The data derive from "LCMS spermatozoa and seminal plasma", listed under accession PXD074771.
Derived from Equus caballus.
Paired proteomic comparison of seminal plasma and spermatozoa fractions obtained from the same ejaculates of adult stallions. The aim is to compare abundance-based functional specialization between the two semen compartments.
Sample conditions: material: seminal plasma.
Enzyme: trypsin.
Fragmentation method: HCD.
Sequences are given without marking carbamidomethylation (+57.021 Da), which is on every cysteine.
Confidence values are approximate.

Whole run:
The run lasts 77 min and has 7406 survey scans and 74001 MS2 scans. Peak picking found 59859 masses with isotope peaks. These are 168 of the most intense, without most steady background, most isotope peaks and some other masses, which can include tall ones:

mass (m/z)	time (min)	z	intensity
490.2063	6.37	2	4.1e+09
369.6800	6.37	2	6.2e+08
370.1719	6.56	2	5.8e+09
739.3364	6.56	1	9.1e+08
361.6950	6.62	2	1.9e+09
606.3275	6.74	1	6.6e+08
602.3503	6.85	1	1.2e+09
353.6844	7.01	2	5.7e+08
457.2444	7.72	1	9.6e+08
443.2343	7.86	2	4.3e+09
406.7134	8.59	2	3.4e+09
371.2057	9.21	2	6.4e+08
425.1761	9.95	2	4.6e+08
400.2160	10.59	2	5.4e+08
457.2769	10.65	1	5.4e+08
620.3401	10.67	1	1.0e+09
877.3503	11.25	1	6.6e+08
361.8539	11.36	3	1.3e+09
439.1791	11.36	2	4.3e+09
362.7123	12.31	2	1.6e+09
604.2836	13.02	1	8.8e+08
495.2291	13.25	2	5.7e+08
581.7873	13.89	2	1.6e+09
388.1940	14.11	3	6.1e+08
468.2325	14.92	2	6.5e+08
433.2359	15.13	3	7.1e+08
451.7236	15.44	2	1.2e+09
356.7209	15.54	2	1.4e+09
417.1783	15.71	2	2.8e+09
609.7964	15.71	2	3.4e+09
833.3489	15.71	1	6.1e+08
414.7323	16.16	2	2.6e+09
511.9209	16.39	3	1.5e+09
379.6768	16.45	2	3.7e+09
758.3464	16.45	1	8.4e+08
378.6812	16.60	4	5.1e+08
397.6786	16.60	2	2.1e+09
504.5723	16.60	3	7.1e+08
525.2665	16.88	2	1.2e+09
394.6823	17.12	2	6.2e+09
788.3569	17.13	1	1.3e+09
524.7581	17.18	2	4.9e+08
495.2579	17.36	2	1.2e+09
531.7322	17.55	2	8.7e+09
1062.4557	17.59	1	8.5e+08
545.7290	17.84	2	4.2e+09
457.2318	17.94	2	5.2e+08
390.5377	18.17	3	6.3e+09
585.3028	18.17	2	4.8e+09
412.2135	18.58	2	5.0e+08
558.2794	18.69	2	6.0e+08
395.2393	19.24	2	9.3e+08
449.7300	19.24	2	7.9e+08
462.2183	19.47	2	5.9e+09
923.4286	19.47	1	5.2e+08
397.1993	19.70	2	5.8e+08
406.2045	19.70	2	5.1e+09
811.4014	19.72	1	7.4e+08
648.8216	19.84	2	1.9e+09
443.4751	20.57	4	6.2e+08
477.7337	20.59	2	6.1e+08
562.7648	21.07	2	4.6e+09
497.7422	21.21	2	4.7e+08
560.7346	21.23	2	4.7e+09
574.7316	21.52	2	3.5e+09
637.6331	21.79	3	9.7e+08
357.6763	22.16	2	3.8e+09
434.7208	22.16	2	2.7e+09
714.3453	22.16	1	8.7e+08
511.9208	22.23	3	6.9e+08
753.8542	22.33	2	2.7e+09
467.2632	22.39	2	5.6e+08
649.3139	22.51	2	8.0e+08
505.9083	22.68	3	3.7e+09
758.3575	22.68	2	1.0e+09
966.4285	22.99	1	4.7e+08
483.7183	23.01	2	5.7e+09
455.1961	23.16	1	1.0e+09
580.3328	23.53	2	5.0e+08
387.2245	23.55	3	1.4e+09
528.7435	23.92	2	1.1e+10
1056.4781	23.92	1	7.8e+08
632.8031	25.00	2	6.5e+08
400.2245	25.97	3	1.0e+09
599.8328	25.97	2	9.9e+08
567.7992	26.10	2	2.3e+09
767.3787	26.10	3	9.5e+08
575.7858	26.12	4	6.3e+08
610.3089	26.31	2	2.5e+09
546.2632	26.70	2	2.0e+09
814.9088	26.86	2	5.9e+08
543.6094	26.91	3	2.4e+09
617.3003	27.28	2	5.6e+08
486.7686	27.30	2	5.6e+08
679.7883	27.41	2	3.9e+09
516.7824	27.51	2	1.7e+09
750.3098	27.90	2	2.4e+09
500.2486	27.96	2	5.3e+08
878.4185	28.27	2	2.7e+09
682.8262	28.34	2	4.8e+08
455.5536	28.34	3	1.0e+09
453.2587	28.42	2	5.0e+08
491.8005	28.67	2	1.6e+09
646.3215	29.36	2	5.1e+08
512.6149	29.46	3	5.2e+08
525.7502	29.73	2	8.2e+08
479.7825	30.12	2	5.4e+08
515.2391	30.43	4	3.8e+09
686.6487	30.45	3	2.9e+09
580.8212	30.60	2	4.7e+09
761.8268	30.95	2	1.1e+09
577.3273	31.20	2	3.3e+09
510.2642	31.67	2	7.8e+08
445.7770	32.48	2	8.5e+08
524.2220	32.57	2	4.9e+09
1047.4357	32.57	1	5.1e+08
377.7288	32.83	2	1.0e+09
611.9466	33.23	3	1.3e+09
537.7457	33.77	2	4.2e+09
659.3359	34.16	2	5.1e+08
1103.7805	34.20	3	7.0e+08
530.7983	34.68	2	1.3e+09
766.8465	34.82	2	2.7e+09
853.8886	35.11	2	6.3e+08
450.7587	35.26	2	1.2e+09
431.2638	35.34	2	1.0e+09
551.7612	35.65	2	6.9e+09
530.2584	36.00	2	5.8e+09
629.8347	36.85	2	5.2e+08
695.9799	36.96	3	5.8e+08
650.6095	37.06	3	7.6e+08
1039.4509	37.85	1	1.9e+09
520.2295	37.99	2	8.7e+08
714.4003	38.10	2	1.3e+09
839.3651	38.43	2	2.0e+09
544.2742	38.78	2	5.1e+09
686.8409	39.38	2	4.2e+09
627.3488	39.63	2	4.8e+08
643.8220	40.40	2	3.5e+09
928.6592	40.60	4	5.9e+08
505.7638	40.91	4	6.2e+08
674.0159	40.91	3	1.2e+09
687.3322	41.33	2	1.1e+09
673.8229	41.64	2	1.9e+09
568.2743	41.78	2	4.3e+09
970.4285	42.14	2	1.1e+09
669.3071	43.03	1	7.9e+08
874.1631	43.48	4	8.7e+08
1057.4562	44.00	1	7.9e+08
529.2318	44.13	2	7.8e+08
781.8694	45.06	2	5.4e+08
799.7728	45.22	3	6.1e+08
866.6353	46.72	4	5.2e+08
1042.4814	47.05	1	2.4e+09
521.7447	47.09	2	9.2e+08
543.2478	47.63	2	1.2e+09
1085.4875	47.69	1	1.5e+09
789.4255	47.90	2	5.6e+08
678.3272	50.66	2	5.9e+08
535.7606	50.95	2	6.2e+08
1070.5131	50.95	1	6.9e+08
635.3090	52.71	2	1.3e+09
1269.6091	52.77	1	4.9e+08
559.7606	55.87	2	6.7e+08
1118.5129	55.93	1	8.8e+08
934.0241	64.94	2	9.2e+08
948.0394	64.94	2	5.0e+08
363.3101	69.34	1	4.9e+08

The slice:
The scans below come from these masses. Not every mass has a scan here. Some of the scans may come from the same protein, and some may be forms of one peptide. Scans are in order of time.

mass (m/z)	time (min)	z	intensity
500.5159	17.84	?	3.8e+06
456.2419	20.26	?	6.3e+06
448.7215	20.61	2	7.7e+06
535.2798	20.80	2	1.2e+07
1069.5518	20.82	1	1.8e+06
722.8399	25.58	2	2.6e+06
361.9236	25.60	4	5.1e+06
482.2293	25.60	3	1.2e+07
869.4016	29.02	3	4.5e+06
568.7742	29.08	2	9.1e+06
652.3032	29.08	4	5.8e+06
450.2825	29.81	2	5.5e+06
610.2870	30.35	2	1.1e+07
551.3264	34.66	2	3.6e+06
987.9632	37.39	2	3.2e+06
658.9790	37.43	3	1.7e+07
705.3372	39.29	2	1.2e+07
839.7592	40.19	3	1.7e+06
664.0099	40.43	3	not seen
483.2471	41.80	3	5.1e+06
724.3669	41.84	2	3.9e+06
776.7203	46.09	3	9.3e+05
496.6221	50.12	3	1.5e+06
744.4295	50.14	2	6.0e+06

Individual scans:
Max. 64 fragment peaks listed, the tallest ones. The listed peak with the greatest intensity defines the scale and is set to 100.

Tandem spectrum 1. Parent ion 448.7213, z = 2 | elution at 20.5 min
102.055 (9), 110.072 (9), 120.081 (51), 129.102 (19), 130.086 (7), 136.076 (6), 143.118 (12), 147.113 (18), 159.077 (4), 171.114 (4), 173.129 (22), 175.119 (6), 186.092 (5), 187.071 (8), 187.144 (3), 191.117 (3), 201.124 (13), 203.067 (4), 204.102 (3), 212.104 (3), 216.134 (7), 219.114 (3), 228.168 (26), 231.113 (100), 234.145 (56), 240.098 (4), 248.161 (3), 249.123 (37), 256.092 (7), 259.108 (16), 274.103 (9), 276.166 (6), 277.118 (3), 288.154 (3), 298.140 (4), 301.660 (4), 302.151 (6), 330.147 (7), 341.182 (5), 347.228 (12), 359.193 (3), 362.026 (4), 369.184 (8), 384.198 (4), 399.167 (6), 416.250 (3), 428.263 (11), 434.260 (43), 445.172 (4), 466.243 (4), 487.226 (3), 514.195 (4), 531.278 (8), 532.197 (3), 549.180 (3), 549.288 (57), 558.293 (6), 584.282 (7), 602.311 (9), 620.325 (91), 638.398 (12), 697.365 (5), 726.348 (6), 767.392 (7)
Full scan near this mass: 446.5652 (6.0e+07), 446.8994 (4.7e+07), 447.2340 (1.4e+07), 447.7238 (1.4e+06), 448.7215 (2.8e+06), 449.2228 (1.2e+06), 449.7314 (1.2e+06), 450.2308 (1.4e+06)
Assignments: [(147.113, "y1"), (234.145, "y2"), (347.228, "y3"), (434.260, "y4"), (549.288, "y5"), (620.325, "y6"), (767.392, "y7"), (384.198, "y7^2+"), (277.118, "b2"), (129.102, "y1-H2O"), (130.086, "y1-NH3"), (216.134, "y2-H2O"), (416.250, "y4-H2O"), (531.278, "y5-H2O"), (602.311, "y6-H2O"), (301.660, "y6-H2O^2+"), (302.151, "y6-NH3^2+"), (259.108, "b2-H2O"), (330.147, "b3-H2O"), (445.172, "b4-H2O"), (102.055, "a1"), (249.123, "a2"), (159.077, "AD-CO internal"), (173.129, "SI-CO internal"), (187.071, "AD internal"), (191.117, "FA-CO internal"), (201.124, "SI internal"), (203.067, "DS internal"), (219.114, "FA internal"), (256.092, "ADS-H2O internal"), (274.103, "ADS internal"), (288.154, "SIS internal"), (120.081, "immonium F")]
Peptide matches: {"EFADSISK": 0.99}

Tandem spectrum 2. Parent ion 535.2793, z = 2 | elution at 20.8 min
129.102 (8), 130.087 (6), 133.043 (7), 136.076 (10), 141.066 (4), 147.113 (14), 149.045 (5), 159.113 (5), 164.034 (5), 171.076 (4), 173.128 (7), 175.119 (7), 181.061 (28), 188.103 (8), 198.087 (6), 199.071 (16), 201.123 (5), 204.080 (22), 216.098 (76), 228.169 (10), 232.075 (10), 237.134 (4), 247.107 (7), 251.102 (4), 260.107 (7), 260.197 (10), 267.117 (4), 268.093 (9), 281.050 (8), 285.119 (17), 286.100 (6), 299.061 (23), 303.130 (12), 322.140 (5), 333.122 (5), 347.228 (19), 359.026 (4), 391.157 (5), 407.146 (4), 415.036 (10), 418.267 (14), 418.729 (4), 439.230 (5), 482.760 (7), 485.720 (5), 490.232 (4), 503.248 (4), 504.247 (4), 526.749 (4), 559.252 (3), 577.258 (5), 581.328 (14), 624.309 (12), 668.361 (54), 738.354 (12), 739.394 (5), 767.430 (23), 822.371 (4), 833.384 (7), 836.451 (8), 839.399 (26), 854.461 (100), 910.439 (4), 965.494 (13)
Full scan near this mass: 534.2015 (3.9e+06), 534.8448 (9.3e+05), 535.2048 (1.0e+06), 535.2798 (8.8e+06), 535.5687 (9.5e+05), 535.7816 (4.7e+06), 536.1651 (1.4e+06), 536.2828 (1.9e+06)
Assignments: [(147.113, "y1"), (260.197, "y2"), (347.228, "y3"), (418.267, "y4"), (581.328, "y5"), (668.361, "y6"), (767.430, "y7"), (854.461, "y8"), (216.098, "b2"), (303.130, "b3"), (129.102, "y1-H2O"), (130.087, "y1-NH3"), (836.451, "y8-H2O"), (418.729, "y8-H2O^2+"), (965.494, "y9-NH3"), (482.760, "y9-H2O^2+"), (198.087, "b2-H2O"), (199.071, "b2-NH3"), (285.119, "b3-H2O"), (286.100, "b3-NH3"), (188.103, "a2"), (173.128, "SL-CO internal"), (201.123, "SL internal"), (251.102, "SY internal"), (322.140, "SYA internal"), (136.076, "immonium Y")]
Peptide matches: {"SQSVSYASLK": 0.99}

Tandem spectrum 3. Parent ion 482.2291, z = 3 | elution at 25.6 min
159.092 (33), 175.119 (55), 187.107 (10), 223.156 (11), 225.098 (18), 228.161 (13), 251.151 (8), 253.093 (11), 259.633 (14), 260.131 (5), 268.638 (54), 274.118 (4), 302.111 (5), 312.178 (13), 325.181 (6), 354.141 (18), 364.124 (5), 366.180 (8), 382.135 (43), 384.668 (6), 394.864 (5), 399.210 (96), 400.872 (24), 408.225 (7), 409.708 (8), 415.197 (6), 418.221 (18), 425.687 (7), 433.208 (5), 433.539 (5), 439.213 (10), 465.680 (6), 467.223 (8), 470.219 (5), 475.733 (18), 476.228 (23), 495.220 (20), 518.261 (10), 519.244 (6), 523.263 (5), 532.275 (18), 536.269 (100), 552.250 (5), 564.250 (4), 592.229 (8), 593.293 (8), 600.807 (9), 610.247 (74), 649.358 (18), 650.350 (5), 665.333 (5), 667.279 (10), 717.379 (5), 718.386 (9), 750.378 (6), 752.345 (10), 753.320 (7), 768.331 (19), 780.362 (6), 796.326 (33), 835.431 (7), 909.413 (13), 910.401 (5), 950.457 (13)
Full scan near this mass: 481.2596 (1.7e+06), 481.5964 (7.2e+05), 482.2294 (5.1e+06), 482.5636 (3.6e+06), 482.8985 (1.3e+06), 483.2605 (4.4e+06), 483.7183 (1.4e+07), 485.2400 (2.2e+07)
Assignments: [(175.119, "y1"), (312.178, "y2"), (399.210, "y3"), (536.269, "y4"), (268.638, "y4^2+"), (649.358, "y5"), (325.181, "y5^2+"), (835.431, "y6"), (418.221, "y6^2+"), (950.457, "y7"), (475.733, "y7^2+"), (532.275, "y8^2+"), (600.807, "y9^2+"), (400.872, "y9^3+"), (439.213, "y10^3+"), (382.135, "b3"), (495.220, "b4"), (610.247, "b5"), (796.326, "b6"), (909.413, "b7"), (518.261, "y4-H2O"), (519.244, "y4-NH3"), (259.633, "y4-H2O^2+"), (409.708, "y6-NH3^2+"), (467.223, "y7-NH3^2+"), (364.124, "b3-H2O"), (354.141, "a3"), (768.331, "a6"), (476.228, "precursor-H2O^3+"), (223.156, "HI-CO internal"), (225.098, "HS internal"), (251.151, "HI internal"), (253.093, "DH internal"), (366.180, "DHI internal"), (415.197, "IDW internal"), (159.092, "immonium W")]
Peptide matches: {"(ac)-SDHIDWLHSHR": 0.99}

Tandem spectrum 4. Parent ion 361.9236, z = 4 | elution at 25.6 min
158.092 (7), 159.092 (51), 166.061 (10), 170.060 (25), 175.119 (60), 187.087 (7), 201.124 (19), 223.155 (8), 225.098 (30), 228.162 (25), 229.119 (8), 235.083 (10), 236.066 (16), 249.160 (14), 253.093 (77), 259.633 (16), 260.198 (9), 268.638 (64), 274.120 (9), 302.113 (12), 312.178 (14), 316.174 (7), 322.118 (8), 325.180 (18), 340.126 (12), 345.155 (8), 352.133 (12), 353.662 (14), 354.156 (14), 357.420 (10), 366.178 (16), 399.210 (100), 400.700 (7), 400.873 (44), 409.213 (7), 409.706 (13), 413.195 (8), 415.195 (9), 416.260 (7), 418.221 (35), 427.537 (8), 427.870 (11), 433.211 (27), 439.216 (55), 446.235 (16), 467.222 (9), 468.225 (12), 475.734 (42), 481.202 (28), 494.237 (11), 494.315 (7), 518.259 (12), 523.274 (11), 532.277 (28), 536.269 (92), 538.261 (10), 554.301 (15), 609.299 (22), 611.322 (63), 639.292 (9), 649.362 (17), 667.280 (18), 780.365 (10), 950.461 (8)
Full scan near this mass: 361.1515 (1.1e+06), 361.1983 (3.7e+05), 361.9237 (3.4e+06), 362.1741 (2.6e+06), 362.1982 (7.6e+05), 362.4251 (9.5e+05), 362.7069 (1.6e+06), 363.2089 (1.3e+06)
The same neutral mass as scan 3, in a different charge state and at about the same time. Recurring here: that scan's y4^2+, y5^2+, y6^2+, y7, y7^2+, y8^2+, y9^3+ and y10^3+.
Assignments: [(175.119, "y1"), (312.178, "y2"), (399.210, "y3"), (536.269, "y4"), (268.638, "y4^2+"), (325.180, "y5^2+"), (418.221, "y6^2+"), (950.461, "y7"), (475.734, "y7^2+"), (532.277, "y8^2+"), (400.873, "y9^3+"), (439.216, "y10^3+"), (158.092, "y1-NH3"), (518.259, "y4-H2O"), (259.633, "y4-H2O^2+"), (316.174, "y5-H2O^2+"), (409.213, "y6-H2O^2+"), (409.706, "y6-NH3^2+"), (467.222, "y7-NH3^2+"), (523.274, "y8-H2O^2+"), (357.420, "precursor-H2O^4+"), (201.124, "ID-CO internal"), (225.098, "HS internal"), (229.119, "ID internal"), (253.093, "DH internal"), (274.120, "DW-CO internal"), (302.113, "DW internal"), (366.178, "DHI internal"), (415.195, "IDW internal"), (481.202, "DHID internal"), (159.092, "immonium W")]
Peptide matches: {"(ac)-SDHIDWLHSHR": 0.99}

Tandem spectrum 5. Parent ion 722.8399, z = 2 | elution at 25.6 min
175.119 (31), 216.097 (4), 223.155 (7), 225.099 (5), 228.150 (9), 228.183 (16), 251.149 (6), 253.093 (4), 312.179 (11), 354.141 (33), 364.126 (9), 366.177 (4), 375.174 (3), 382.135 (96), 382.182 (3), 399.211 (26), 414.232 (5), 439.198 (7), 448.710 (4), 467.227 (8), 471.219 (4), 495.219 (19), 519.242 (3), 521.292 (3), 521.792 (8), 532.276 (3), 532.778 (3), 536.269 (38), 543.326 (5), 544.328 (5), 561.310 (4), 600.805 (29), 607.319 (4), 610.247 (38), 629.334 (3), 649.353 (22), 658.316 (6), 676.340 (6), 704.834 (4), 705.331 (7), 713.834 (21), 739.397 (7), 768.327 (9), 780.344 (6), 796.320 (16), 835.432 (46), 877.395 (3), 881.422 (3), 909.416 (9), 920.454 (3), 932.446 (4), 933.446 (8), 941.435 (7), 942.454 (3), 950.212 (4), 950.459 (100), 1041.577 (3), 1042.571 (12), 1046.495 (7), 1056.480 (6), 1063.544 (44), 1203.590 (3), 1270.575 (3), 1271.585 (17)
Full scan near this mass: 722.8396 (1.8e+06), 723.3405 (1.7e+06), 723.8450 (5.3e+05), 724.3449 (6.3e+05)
Same neutral mass as scan 4, in a different charge state and at about the same time. Recurring here: that scan's y1, y2, y3, y4, y7 and y8^2+.
Assignments: [(175.119, "y1"), (312.179, "y2"), (399.211, "y3"), (536.269, "y4"), (649.353, "y5"), (835.432, "y6"), (950.459, "y7"), (1063.544, "y8"), (532.276, "y8^2+"), (600.805, "y9^2+"), (658.316, "y10^2+"), (382.135, "b3"), (495.219, "b4"), (610.247, "b5"), (796.320, "b6"), (909.416, "b7"), (382.182, "y3-NH3"), (519.242, "y4-NH3"), (932.446, "y7-H2O"), (364.126, "b3-H2O"), (354.141, "a3"), (467.227, "a4"), (768.327, "a6"), (713.834, "precursor-H2O^2+"), (223.155, "HI-CO internal"), (225.099, "HS internal"), (251.149, "HI internal"), (253.093, "DH internal"), (366.177, "DHI internal"), (532.778, "y8^2+ isotope")]
Peptide matches: {"(ac)-SDHIDWLHSHR": 0.99}

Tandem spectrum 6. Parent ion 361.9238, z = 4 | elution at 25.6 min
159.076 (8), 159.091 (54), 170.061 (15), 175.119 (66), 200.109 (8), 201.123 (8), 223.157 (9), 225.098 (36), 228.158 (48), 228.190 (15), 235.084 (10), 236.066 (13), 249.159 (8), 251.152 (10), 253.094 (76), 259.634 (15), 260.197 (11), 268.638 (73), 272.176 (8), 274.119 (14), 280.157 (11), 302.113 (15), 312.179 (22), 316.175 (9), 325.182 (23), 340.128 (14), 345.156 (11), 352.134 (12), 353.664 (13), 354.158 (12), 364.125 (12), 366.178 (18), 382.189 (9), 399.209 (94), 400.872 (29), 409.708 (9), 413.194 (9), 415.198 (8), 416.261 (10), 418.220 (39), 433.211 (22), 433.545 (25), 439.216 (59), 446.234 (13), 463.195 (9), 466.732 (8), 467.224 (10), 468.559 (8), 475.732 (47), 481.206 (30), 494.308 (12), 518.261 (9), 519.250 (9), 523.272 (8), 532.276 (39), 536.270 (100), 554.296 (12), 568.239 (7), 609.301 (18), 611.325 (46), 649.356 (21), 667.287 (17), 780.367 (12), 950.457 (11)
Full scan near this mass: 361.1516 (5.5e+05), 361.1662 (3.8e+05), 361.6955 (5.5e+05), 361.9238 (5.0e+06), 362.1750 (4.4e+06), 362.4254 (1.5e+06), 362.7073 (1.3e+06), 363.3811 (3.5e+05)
Same neutral mass as scan 3, in a different charge state and at about the same time. Recurring here: scan 3's y5, y5^2+, y6^2+, y7, y7^2+, y8^2+, y9^3+ and y10^3+.
Assignments: [(175.119, "y1"), (312.179, "y2"), (399.209, "y3"), (200.109, "y3^2+"), (536.270, "y4"), (268.638, "y4^2+"), (649.356, "y5"), (325.182, "y5^2+"), (418.220, "y6^2+"), (950.457, "y7"), (475.732, "y7^2+"), (532.276, "y8^2+"), (400.872, "y9^3+"), (439.216, "y10^3+"), (382.189, "y3-NH3"), (518.261, "y4-H2O"), (519.250, "y4-NH3"), (259.634, "y4-H2O^2+"), (316.175, "y5-H2O^2+"), (409.708, "y6-NH3^2+"), (466.732, "y7-H2O^2+"), (467.224, "y7-NH3^2+"), (523.272, "y8-H2O^2+"), (364.125, "b3-H2O"), (223.157, "HI-CO internal"), (225.098, "HS internal"), (251.152, "HI internal"), (253.094, "DH internal"), (274.119, "DW-CO internal"), (302.113, "DW internal"), (366.178, "DHI internal"), (415.198, "IDW internal"), (481.206, "DHID internal"), (159.091, "immonium W")]
Peptide matches: {"(ac)-SDHIDWLHSHR": 0.99}

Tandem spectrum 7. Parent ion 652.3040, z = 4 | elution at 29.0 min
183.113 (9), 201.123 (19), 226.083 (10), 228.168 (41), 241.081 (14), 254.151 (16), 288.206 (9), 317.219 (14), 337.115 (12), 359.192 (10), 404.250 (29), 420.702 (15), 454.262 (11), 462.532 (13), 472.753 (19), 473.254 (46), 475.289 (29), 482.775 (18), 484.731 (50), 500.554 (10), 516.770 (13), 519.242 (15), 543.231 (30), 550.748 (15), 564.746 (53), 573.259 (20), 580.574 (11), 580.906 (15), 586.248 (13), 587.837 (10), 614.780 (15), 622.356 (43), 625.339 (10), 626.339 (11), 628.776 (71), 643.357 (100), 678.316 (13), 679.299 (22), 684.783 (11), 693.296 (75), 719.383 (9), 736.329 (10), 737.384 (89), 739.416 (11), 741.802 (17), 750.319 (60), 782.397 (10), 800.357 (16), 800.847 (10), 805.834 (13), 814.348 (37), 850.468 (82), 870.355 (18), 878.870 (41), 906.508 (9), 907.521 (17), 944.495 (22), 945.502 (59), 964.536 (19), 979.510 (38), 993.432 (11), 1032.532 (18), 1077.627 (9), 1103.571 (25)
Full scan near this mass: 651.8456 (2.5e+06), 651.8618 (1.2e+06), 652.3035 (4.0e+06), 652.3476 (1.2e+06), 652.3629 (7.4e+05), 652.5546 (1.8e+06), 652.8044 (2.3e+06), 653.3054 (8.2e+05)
Assignments: [(317.219, "y3"), (404.250, "y4"), (475.289, "y5"), (622.356, "y6"), (737.384, "y7"), (850.468, "y8"), (979.510, "y9"), (420.702, "b7^2+"), (484.731, "b8^2+"), (564.746, "b9^2+"), (628.776, "b10^2+"), (693.296, "b11^2+"), (462.532, "b11^3+"), (750.319, "b12^2+"), (500.554, "b12^3+"), (814.348, "b13^2+"), (543.231, "b13^3+"), (878.870, "b14^2+"), (586.248, "b14^3+"), (684.783, "b11-NH3^2+"), (741.802, "b12-NH3^2+"), (805.834, "b13-NH3^2+"), (870.355, "b14-NH3^2+")]
Peptide matches: {"RPDRGEEQCQENQELDFASGLK": 0.99}

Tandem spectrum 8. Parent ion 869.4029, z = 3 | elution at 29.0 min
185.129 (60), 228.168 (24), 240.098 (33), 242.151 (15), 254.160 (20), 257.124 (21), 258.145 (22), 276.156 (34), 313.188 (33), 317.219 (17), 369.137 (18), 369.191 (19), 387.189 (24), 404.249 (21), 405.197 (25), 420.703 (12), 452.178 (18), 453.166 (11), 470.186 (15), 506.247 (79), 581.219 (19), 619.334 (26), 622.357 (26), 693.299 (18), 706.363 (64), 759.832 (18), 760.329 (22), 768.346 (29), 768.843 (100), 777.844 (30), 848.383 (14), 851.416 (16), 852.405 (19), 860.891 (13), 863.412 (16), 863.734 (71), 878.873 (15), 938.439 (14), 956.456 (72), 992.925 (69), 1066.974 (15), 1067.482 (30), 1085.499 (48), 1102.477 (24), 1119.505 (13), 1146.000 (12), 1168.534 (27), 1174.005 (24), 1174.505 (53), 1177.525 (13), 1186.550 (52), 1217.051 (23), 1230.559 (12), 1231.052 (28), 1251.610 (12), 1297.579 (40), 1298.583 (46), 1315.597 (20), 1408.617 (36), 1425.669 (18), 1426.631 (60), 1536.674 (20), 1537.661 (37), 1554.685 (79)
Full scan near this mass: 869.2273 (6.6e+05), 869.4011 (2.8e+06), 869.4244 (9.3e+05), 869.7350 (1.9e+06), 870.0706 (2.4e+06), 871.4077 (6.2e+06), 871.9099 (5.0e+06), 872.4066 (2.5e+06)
The same neutral mass as scan 7, at another charge and at about the same time. The peaks in common include scan 7's b7^2+, b11^2+, b14^2+, y3, y4 and y6.
Assignments: [(317.219, "y3"), (404.249, "y4"), (622.357, "y6"), (1119.505, "y19^2+"), (254.160, "b2"), (369.191, "b3"), (420.703, "b7^2+"), (693.299, "b11^2+"), (878.873, "b14^2+"), (992.925, "b16^2+"), (1174.005, "b20^2+"), (1230.559, "b21^2+"), (1217.051, "y21-NH3^2+"), (863.412, "precursor-H2O^3+"), (863.734, "precursor-NH3^3+"), (1174.505, "b20^2+ isotope"), (1231.052, "b21^2+ isotope")]
Peptide matches: {"RPDRGEEQCQENQELDFASGLK": 0.90}

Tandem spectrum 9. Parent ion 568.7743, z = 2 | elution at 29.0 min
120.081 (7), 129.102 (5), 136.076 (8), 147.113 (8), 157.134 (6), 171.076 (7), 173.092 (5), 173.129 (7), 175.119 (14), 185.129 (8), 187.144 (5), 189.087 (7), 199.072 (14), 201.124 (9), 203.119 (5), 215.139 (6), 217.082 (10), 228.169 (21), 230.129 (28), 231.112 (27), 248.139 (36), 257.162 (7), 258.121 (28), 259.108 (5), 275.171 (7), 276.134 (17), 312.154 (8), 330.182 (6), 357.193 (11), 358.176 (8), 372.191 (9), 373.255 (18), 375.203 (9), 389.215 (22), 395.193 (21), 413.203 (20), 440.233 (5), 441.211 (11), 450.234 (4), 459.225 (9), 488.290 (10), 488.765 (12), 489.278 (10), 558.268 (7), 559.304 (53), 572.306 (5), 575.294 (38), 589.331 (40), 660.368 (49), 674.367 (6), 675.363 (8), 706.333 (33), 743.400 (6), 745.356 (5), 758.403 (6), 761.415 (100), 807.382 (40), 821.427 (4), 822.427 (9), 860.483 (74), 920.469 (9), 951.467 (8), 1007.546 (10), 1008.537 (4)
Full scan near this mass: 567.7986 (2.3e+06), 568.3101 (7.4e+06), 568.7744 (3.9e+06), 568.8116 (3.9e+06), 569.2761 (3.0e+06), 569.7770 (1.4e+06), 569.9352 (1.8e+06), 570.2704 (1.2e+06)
Assignments: [(147.113, "y1"), (275.171, "y2"), (389.215, "y3"), (575.294, "y4"), (706.333, "y5"), (807.382, "y6"), (920.469, "y7"), (217.082, "b2"), (129.102, "y1-H2O"), (257.162, "y2-H2O"), (372.191, "y3-NH3"), (558.268, "y4-NH3"), (395.193, "y6-H2O^2+"), (199.072, "b2-H2O"), (312.154, "b3-H2O"), (413.203, "b4-H2O"), (189.087, "a2")]
Peptide matches: {"ESLTMWNQK": 0.99}

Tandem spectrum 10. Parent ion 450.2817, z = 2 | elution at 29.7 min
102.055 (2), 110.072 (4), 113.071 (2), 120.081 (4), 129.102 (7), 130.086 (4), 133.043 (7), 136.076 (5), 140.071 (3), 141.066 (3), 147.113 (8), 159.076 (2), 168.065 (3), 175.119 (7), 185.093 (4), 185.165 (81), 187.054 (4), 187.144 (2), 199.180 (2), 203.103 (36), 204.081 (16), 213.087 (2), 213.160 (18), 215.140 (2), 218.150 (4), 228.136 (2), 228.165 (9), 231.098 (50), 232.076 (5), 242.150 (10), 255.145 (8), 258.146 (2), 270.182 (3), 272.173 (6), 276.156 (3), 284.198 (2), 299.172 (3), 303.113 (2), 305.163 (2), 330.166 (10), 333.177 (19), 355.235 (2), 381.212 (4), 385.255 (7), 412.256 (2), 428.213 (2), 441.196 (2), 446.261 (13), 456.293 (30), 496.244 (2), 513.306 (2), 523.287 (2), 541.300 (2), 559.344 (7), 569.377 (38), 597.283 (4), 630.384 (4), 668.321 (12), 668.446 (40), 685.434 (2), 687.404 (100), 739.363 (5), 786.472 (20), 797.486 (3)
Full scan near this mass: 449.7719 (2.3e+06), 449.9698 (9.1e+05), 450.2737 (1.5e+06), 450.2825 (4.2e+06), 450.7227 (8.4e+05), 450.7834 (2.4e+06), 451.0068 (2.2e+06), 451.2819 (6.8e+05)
Assignments: [(147.113, "y1"), (276.156, "y2"), (333.177, "y3"), (446.261, "y4"), (559.344, "y5"), (630.384, "y6"), (687.404, "y7"), (786.472, "y8"), (213.160, "b2"), (270.182, "b3"), (129.102, "y1-H2O"), (130.086, "y1-NH3"), (258.146, "y2-H2O"), (185.165, "a2"), (228.136, "VGA internal"), (242.150, "GAL internal"), (284.198, "LLG internal"), (355.235, "GALL internal"), (102.055, "immonium E")]
Peptide matches: {"LVGALLGEK": 0.99}

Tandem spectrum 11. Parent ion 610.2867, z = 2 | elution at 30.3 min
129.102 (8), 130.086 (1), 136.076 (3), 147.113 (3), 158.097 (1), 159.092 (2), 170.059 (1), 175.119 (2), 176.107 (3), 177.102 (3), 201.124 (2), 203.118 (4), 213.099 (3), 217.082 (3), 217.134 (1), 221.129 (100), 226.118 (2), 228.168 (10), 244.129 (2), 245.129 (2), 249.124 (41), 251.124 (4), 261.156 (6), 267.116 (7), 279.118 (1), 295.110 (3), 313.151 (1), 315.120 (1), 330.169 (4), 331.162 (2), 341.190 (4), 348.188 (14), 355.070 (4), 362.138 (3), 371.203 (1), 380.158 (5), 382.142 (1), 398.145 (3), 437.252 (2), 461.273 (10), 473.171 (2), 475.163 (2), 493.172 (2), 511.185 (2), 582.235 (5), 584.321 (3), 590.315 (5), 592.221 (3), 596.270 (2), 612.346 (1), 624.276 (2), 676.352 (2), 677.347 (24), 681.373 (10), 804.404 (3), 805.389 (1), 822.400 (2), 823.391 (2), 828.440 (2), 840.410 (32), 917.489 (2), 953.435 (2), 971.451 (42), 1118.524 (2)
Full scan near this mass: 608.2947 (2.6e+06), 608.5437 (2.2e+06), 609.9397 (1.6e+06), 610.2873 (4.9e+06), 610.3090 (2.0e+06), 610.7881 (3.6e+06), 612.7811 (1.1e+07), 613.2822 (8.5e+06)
Assignments: [(147.113, "y1"), (261.156, "y2"), (348.188, "y3"), (461.273, "y4"), (590.315, "y5"), (677.347, "y6"), (840.410, "y7"), (971.451, "y8"), (1118.524, "y9"), (249.124, "b2"), (129.102, "y1-H2O"), (130.086, "y1-NH3"), (244.129, "y2-NH3"), (331.162, "y3-NH3"), (330.169, "y6-H2O^2+"), (822.400, "y7-H2O"), (823.391, "y7-NH3"), (953.435, "y8-H2O"), (221.129, "a2"), (201.124, "LS internal"), (217.082, "SE internal"), (267.116, "MY-CO internal"), (279.118, "FM internal"), (295.110, "MY internal"), (382.142, "MYS internal"), (511.185, "MYSE internal"), (136.076, "immonium Y")]
Peptide matches: {"TFMYSELSNK": 0.99}

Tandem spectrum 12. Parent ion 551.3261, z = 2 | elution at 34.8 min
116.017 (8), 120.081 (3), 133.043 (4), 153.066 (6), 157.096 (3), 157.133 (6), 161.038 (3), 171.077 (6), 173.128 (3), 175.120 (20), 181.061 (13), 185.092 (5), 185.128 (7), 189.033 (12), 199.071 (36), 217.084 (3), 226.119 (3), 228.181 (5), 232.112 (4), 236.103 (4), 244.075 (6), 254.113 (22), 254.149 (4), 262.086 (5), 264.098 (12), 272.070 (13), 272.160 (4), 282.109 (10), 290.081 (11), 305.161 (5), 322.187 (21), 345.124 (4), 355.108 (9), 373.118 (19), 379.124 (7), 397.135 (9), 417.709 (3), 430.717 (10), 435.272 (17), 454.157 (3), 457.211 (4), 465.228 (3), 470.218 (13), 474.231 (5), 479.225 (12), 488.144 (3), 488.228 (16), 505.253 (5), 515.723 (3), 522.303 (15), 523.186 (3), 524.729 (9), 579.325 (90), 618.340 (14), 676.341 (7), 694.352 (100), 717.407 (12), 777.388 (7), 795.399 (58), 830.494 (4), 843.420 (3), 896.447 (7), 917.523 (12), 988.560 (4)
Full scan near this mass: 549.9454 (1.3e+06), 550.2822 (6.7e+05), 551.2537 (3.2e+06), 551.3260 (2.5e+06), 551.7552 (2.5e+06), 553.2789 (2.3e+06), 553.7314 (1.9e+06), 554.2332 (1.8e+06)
Assignments: [(175.120, "y1"), (505.253, "y4"), (618.340, "y5"), (717.407, "y6"), (830.494, "y7"), (917.523, "y8"), (988.560, "y9"), (185.128, "b2"), (272.160, "b3"), (488.228, "y4-NH3"), (254.149, "b3-H2O"), (157.133, "a2")]
Peptide matches: {"LASLVIQMAR": 0.90}

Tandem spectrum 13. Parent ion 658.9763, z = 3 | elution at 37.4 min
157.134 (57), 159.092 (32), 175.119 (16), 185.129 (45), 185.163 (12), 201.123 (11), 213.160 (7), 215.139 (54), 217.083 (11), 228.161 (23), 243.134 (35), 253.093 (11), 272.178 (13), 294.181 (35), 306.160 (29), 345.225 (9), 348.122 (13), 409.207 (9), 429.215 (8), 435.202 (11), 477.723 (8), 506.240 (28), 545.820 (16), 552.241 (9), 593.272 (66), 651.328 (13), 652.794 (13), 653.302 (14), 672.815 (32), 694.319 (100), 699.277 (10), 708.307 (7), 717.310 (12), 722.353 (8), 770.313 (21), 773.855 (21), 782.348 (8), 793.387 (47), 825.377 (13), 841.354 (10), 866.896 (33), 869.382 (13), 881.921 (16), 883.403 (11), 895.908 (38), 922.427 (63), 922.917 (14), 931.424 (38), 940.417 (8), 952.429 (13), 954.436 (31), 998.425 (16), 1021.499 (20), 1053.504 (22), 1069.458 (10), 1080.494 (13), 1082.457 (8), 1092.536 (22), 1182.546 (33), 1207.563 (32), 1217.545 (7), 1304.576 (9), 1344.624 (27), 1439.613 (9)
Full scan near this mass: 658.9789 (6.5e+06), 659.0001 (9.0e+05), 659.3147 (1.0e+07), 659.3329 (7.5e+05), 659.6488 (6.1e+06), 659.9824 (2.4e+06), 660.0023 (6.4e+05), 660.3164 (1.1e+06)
Assignments: [(175.119, "y1"), (306.160, "y2"), (435.202, "y3"), (506.240, "y4"), (593.272, "y5"), (694.319, "y6"), (793.387, "y7"), (922.427, "y8"), (1021.499, "y9"), (1092.536, "y10"), (1207.563, "y11"), (1344.624, "y12"), (672.815, "y12^2+"), (722.353, "y13^2+"), (895.908, "y16^2+"), (931.424, "y17^2+"), (185.129, "b2"), (883.403, "b8"), (954.436, "b9"), (477.723, "b9^2+"), (1053.504, "b10"), (1182.546, "b11"), (922.917, "y17-NH3^2+"), (157.134, "a2"), (653.302, "precursor-NH3^3+"), (201.123, "VT internal"), (217.083, "SE internal"), (253.093, "HD internal"), (348.122, "SEM internal")]
Peptide matches: {"IASEMVHDAVEVTSAEMR": 0.90}
Likely also present: IEWLESHQDADIEDFK (3+), giving b2 243.134, y2 294.181, y3 409.207, b3 429.215, y8 952.429, y10 1217.545, y11 1304.576

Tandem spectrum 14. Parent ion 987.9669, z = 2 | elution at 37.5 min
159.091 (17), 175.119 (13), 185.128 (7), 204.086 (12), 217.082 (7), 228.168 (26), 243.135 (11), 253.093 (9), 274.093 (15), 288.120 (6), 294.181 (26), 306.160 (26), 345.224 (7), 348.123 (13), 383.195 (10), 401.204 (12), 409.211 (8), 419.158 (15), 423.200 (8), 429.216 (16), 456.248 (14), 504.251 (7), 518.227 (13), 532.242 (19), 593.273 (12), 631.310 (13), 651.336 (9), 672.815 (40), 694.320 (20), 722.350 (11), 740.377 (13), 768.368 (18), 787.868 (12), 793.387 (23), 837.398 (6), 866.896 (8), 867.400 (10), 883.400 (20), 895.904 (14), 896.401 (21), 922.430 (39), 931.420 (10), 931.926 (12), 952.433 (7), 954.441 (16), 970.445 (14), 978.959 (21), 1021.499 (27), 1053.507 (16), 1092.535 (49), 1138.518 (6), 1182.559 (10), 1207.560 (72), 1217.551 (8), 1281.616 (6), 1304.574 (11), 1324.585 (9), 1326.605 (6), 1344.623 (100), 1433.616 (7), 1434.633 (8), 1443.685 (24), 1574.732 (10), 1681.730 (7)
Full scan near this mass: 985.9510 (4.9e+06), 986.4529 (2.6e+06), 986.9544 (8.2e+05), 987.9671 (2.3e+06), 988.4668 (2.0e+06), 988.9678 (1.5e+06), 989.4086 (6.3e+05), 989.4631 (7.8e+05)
The same neutral mass as scan 13, in a different charge state and at about the same time. Recurring here: scan 13's y9, y10, y11, y12, y12^2+, y13^2+, y16^2+ and y17^2+.
Assignments: [(175.119, "y1"), (306.160, "y2"), (593.273, "y5"), (694.320, "y6"), (793.387, "y7"), (922.430, "y8"), (1021.499, "y9"), (1092.535, "y10"), (1207.560, "y11"), (1344.623, "y12"), (672.815, "y12^2+"), (1443.685, "y13"), (722.350, "y13^2+"), (1574.732, "y14"), (787.868, "y14^2+"), (895.904, "y16^2+"), (931.420, "y17^2+"), (185.128, "b2"), (401.204, "b4"), (532.242, "b5"), (631.310, "b6"), (768.368, "b7"), (883.400, "b8"), (954.441, "b9"), (1053.507, "b10"), (1182.559, "b11"), (1281.616, "b12"), (1326.605, "y12-H2O"), (383.195, "b4-H2O"), (504.251, "a5"), (740.377, "a7"), (978.959, "precursor-H2O^2+"), (217.082, "SE internal"), (253.093, "HD internal"), (288.120, "ASE internal"), (348.123, "SEM internal"), (419.158, "ASEM internal"), (423.200, "VHDA internal"), (896.401, "y16^2+ isotope"), (931.926, "y17^2+ isotope")]
Peptide matches: {"IASEMVHDAVEVTSAEMR": 0.99}
Likely also present: IEWLESHQDADIEDFK (2+), giving b2 243.135, y2 294.181, y3 409.211, b3 429.216, y5 651.336, y7 837.398, b9 1138.518, y10 1217.551, y11 1304.574, b11 1324.585, y12 1433.616, b14 1681.730

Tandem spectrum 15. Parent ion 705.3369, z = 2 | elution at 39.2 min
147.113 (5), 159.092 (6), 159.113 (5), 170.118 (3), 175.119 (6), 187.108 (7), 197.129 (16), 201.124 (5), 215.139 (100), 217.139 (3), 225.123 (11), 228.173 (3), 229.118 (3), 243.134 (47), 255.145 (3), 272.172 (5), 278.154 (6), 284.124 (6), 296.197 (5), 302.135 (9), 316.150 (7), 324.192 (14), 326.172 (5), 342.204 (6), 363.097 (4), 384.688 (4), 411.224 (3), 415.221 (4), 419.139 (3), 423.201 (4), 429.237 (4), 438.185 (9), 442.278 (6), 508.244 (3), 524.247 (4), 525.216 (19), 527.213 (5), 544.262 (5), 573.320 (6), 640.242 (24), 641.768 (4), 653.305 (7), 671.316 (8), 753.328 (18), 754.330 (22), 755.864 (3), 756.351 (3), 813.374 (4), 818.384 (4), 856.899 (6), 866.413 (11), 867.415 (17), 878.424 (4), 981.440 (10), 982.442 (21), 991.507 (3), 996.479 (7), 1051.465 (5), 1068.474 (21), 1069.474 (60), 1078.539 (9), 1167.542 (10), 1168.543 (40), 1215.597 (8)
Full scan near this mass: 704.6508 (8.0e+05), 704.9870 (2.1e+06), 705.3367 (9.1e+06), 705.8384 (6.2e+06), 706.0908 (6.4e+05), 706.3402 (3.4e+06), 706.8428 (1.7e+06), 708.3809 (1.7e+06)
Assignments: [(147.113, "y1"), (278.154, "y2"), (438.185, "y3"), (525.216, "y4"), (640.242, "y5"), (753.328, "y6"), (866.413, "y7"), (981.440, "y8"), (1068.474, "y9"), (1167.542, "y10"), (243.134, "b2"), (342.204, "b3"), (429.237, "b4"), (544.262, "b5"), (225.123, "b2-H2O"), (324.192, "b3-H2O"), (411.224, "b4-H2O"), (215.139, "a2"), (159.113, "VS-CO internal"), (187.108, "VS internal"), (201.124, "DL-CO internal"), (229.118, "DL internal"), (284.124, "VSD-H2O internal"), (302.135, "VSD internal"), (316.150, "SDL internal"), (363.097, "DSC internal"), (415.221, "IVSD internal")]
Peptide matches: {"EIVSDLIDSCMK": 0.99}

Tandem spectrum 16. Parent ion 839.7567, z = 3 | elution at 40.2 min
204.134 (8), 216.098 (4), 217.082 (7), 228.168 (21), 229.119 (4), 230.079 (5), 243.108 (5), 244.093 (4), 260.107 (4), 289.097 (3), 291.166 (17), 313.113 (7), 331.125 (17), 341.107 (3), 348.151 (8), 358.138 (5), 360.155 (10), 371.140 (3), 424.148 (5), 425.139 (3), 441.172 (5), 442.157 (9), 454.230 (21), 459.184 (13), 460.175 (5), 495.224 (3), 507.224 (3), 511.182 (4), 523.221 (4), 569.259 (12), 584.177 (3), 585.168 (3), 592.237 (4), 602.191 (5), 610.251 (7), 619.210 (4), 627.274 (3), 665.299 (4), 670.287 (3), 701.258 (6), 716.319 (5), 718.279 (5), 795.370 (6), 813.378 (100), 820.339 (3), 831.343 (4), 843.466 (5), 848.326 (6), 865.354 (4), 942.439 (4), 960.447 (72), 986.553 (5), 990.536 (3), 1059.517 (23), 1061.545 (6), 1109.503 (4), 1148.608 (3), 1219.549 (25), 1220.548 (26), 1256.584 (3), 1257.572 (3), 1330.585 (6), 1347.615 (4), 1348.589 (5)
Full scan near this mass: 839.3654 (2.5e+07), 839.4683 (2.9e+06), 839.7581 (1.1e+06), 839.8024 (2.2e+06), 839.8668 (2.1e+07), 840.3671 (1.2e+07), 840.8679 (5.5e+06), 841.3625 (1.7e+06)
Assignments: [(843.466, "y8"), (990.536, "y9"), (1148.608, "y11"), (1109.503, "b10"), (1256.584, "b11")]
Peptide matches: {"VANILHDDCAFLSAFGAVSKPER": 0.60}

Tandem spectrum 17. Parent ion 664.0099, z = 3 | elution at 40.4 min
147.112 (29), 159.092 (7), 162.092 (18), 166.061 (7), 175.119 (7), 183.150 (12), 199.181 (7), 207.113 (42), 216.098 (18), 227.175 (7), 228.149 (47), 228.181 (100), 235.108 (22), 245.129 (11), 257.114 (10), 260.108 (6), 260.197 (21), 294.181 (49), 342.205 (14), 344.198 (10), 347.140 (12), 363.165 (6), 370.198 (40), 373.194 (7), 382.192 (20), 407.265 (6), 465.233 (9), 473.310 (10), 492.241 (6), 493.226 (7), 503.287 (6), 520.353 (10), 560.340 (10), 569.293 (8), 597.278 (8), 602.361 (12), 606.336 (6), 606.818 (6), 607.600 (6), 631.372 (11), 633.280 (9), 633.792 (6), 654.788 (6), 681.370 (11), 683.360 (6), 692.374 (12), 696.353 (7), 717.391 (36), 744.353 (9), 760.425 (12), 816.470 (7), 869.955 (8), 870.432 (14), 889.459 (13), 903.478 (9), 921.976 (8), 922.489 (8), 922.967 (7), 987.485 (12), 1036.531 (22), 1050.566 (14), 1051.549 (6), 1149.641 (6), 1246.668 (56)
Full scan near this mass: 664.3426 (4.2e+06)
Assignments: [(147.112, "y1"), (260.197, "y2"), (473.310, "y4"), (560.340, "y5"), (631.372, "y6"), (760.425, "y7"), (889.459, "y8"), (1036.531, "y9"), (1246.668, "y11"), (692.374, "y12^2+"), (921.976, "y16^2+"), (235.108, "b2"), (363.165, "b3"), (744.353, "b6"), (683.360, "y12-H2O^2+"), (869.955, "y15-NH3^2+"), (207.113, "a2"), (347.140, "SQM internal"), (382.192, "MLH internal")]
Peptide matches: {"FSQMLHPIFEEASNVIK": 0.99}

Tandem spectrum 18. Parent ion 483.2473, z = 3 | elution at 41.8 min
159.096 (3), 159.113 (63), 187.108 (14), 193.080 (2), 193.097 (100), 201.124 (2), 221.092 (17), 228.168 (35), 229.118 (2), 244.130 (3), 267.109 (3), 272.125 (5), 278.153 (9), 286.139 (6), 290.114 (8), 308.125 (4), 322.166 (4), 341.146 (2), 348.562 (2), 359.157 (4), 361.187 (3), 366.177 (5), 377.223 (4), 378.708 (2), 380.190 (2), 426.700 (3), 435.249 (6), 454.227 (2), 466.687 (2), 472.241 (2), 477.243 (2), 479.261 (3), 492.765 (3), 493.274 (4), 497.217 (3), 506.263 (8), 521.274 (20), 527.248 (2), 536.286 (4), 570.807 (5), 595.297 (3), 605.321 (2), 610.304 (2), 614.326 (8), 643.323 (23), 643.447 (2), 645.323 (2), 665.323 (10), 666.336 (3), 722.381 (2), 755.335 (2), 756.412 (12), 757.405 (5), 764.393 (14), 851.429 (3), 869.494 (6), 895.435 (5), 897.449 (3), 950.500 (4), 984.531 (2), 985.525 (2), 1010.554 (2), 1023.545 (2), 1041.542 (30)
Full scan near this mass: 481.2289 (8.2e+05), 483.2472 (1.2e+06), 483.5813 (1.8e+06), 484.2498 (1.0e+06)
Assignments: [(278.153, "y2"), (377.223, "y3"), (506.263, "y4"), (643.323, "y5"), (322.166, "y5^2+"), (756.412, "y6"), (378.708, "y6^2+"), (869.494, "y7"), (435.249, "y7^2+"), (984.531, "y8"), (492.765, "y8^2+"), (1041.542, "y9"), (521.274, "y9^2+"), (570.807, "y10^2+"), (614.326, "y11^2+"), (221.092, "b2"), (308.125, "b3"), (605.321, "y11-H2O^2+"), (290.114, "b3-H2O"), (193.097, "a2"), (477.243, "precursor-H2O^3+"), (159.113, "SV-CO internal"), (187.108, "SV internal"), (201.124, "DL-CO internal"), (229.118, "DL internal"), (244.130, "SVG internal"), (267.109, "HE internal"), (272.125, "VGD internal"), (286.139, "GDL internal"), (359.157, "SVGD internal"), (366.177, "HEV internal"), (479.261, "DLLH internal"), (493.274, "LLHE internal"), (497.217, "HEVM internal")]
Peptide matches: {"GYSVGDLLHEVMK": 0.99}

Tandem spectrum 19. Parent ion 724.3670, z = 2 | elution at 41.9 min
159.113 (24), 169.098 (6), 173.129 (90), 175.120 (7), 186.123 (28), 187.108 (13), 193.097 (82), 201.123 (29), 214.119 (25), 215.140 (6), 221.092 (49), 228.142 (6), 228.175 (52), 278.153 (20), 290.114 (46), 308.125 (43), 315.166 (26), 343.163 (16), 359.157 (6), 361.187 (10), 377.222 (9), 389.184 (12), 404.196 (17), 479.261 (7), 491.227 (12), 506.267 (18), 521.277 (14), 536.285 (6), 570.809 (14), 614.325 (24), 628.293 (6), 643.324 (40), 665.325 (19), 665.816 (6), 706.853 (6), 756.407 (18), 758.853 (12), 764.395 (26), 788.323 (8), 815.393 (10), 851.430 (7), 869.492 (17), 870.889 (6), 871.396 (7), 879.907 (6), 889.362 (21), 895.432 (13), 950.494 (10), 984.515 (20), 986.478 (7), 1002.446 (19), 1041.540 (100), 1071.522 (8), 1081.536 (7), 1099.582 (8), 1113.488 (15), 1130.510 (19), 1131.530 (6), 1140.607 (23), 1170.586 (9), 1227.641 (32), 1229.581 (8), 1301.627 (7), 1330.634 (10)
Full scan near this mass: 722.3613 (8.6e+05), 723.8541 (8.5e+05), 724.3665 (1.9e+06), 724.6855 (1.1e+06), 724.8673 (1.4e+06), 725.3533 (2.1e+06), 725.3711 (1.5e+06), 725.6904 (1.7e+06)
The same neutral mass as scan 18, in a different charge state and at about the same time. Recurring here: that scan's y5, y6, y7, y8, y9, y9^2+, y10^2+ and y11^2+.
Assignments: [(278.153, "y2"), (377.222, "y3"), (506.267, "y4"), (643.324, "y5"), (756.407, "y6"), (869.492, "y7"), (984.515, "y8"), (1041.540, "y9"), (521.277, "y9^2+"), (1140.607, "y10"), (570.809, "y10^2+"), (1227.641, "y11"), (614.325, "y11^2+"), (221.092, "b2"), (308.125, "b3"), (1170.586, "b11"), (1301.627, "b12"), (290.114, "b3-H2O"), (389.184, "b4-H2O"), (193.097, "a2"), (159.113, "SV-CO internal"), (169.098, "SV-H2O internal"), (187.108, "SV internal"), (359.157, "SVGD internal"), (479.261, "DLLH internal")]
Peptide matches: {"GYSVGDLLHEVMK": 0.99}
Likely also present: TVNVELGETVQLTCHSPCK (3+), giving b2 201.123, b3 315.166, y3 404.196, y4 491.227, y6 788.323, y7 889.362, y8 1002.446, y9 1130.510, y10 1229.581, y11 1330.634

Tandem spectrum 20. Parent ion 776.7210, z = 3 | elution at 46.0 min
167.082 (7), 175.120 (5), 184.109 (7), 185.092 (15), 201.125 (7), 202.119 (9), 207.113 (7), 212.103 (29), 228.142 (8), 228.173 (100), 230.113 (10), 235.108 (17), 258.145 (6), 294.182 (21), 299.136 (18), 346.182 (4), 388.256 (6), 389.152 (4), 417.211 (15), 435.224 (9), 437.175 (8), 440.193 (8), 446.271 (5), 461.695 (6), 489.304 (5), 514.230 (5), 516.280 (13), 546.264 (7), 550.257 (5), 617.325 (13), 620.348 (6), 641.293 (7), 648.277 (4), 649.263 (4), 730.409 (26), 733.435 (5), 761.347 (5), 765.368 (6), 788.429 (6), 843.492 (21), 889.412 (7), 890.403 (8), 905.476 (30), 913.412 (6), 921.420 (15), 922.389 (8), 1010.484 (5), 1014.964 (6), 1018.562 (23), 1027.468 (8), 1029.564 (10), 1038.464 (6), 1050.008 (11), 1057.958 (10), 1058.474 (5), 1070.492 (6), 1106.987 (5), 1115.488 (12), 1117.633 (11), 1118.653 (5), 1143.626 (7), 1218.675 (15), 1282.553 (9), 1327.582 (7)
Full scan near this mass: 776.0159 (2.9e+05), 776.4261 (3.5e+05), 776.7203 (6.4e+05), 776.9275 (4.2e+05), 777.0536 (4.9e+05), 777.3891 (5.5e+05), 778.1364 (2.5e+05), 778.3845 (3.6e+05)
Assignments: [(388.256, "y3"), (617.325, "y5"), (730.409, "y6"), (843.492, "y7"), (1029.564, "y8"), (230.113, "b2"), (1038.464, "b9"), (258.145, "y2-NH3"), (212.103, "b2-H2O"), (648.277, "b6-H2O"), (649.263, "b6-NH3"), (1282.553, "b11-NH3"), (641.293, "b11-H2O^2+"), (202.119, "a2"), (437.175, "PSDH internal")]
Peptide matches: {"QTPSDHICVFNWLLNDLQK": 0.90}

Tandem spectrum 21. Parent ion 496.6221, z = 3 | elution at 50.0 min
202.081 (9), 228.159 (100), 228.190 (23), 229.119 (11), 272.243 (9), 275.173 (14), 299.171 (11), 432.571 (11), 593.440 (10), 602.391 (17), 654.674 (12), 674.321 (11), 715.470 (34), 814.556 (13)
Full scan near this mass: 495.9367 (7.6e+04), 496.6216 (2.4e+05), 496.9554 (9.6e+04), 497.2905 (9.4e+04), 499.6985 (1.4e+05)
Assignments: [(275.173, "y2"), (602.391, "y5"), (715.470, "y6"), (229.119, "b2"), (674.321, "b6")]
Peptide matches: {"LDMSNIVLTLIQK": 0.90}

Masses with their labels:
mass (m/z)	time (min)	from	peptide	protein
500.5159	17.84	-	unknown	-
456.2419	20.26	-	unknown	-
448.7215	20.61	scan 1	EFADSISK	AKAP4
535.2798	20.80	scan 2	SQSVSYASLK	AKAP4
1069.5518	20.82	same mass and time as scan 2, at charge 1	SQSVSYASLK	AKAP4
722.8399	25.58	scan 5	(ac)-SDHIDWLHSHR	AKAP4
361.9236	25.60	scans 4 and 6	(ac)-SDHIDWLHSHR	AKAP4
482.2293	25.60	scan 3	(ac)-SDHIDWLHSHR	AKAP4
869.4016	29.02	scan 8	RPDRGEEQCQENQELDFASGLK	AKAP4
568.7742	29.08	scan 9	ESLTMWNQK	AKAP4
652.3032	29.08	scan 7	RPDRGEEQCQENQELDFASGLK	AKAP4
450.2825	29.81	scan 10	LVGALLGEK	AKAP4
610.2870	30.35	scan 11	TFMYSELSNK	AKAP4
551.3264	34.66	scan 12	LASLVIQMAR	AKAP4
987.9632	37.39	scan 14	IASEMVHDAVEVTSAEMR	AKAP4
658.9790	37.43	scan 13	IASEMVHDAVEVTSAEMR	AKAP4
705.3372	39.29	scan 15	EIVSDLIDSCMK	AKAP4
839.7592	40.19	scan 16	VANILHDDCAFLSAFGAVSKPER (uncertain)	ERP44, if the peptide is right
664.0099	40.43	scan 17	FSQMLHPIFEEASNVIK	ERP44
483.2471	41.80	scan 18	GYSVGDLLHEVMK	AKAP4
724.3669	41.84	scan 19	GYSVGDLLHEVMK	AKAP4
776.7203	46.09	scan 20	QTPSDHICVFNWLLNDLQK	AKAP4
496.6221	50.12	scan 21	LDMSNIVLTLIQK	AKAP4
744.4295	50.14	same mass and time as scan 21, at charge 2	LDMSNIVLTLIQK	AKAP4

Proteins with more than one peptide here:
- Scans 1, 2, 3, 4, 5, 6, 7, 8, 9, 10, 11, 12, 13, 14, 15, 18, 19, 20 and 21: 13 peptides of A-kinase anchoring protein 4 (AKAP4, F6Y5Z4). These scans cover residues 3-13, 94-112, 216-225, 262-279, 292-301, 316-323, 369-380, 422-430, 435-444, 495-503, 616-628, 661-682 and 809-821 of its 848 residues.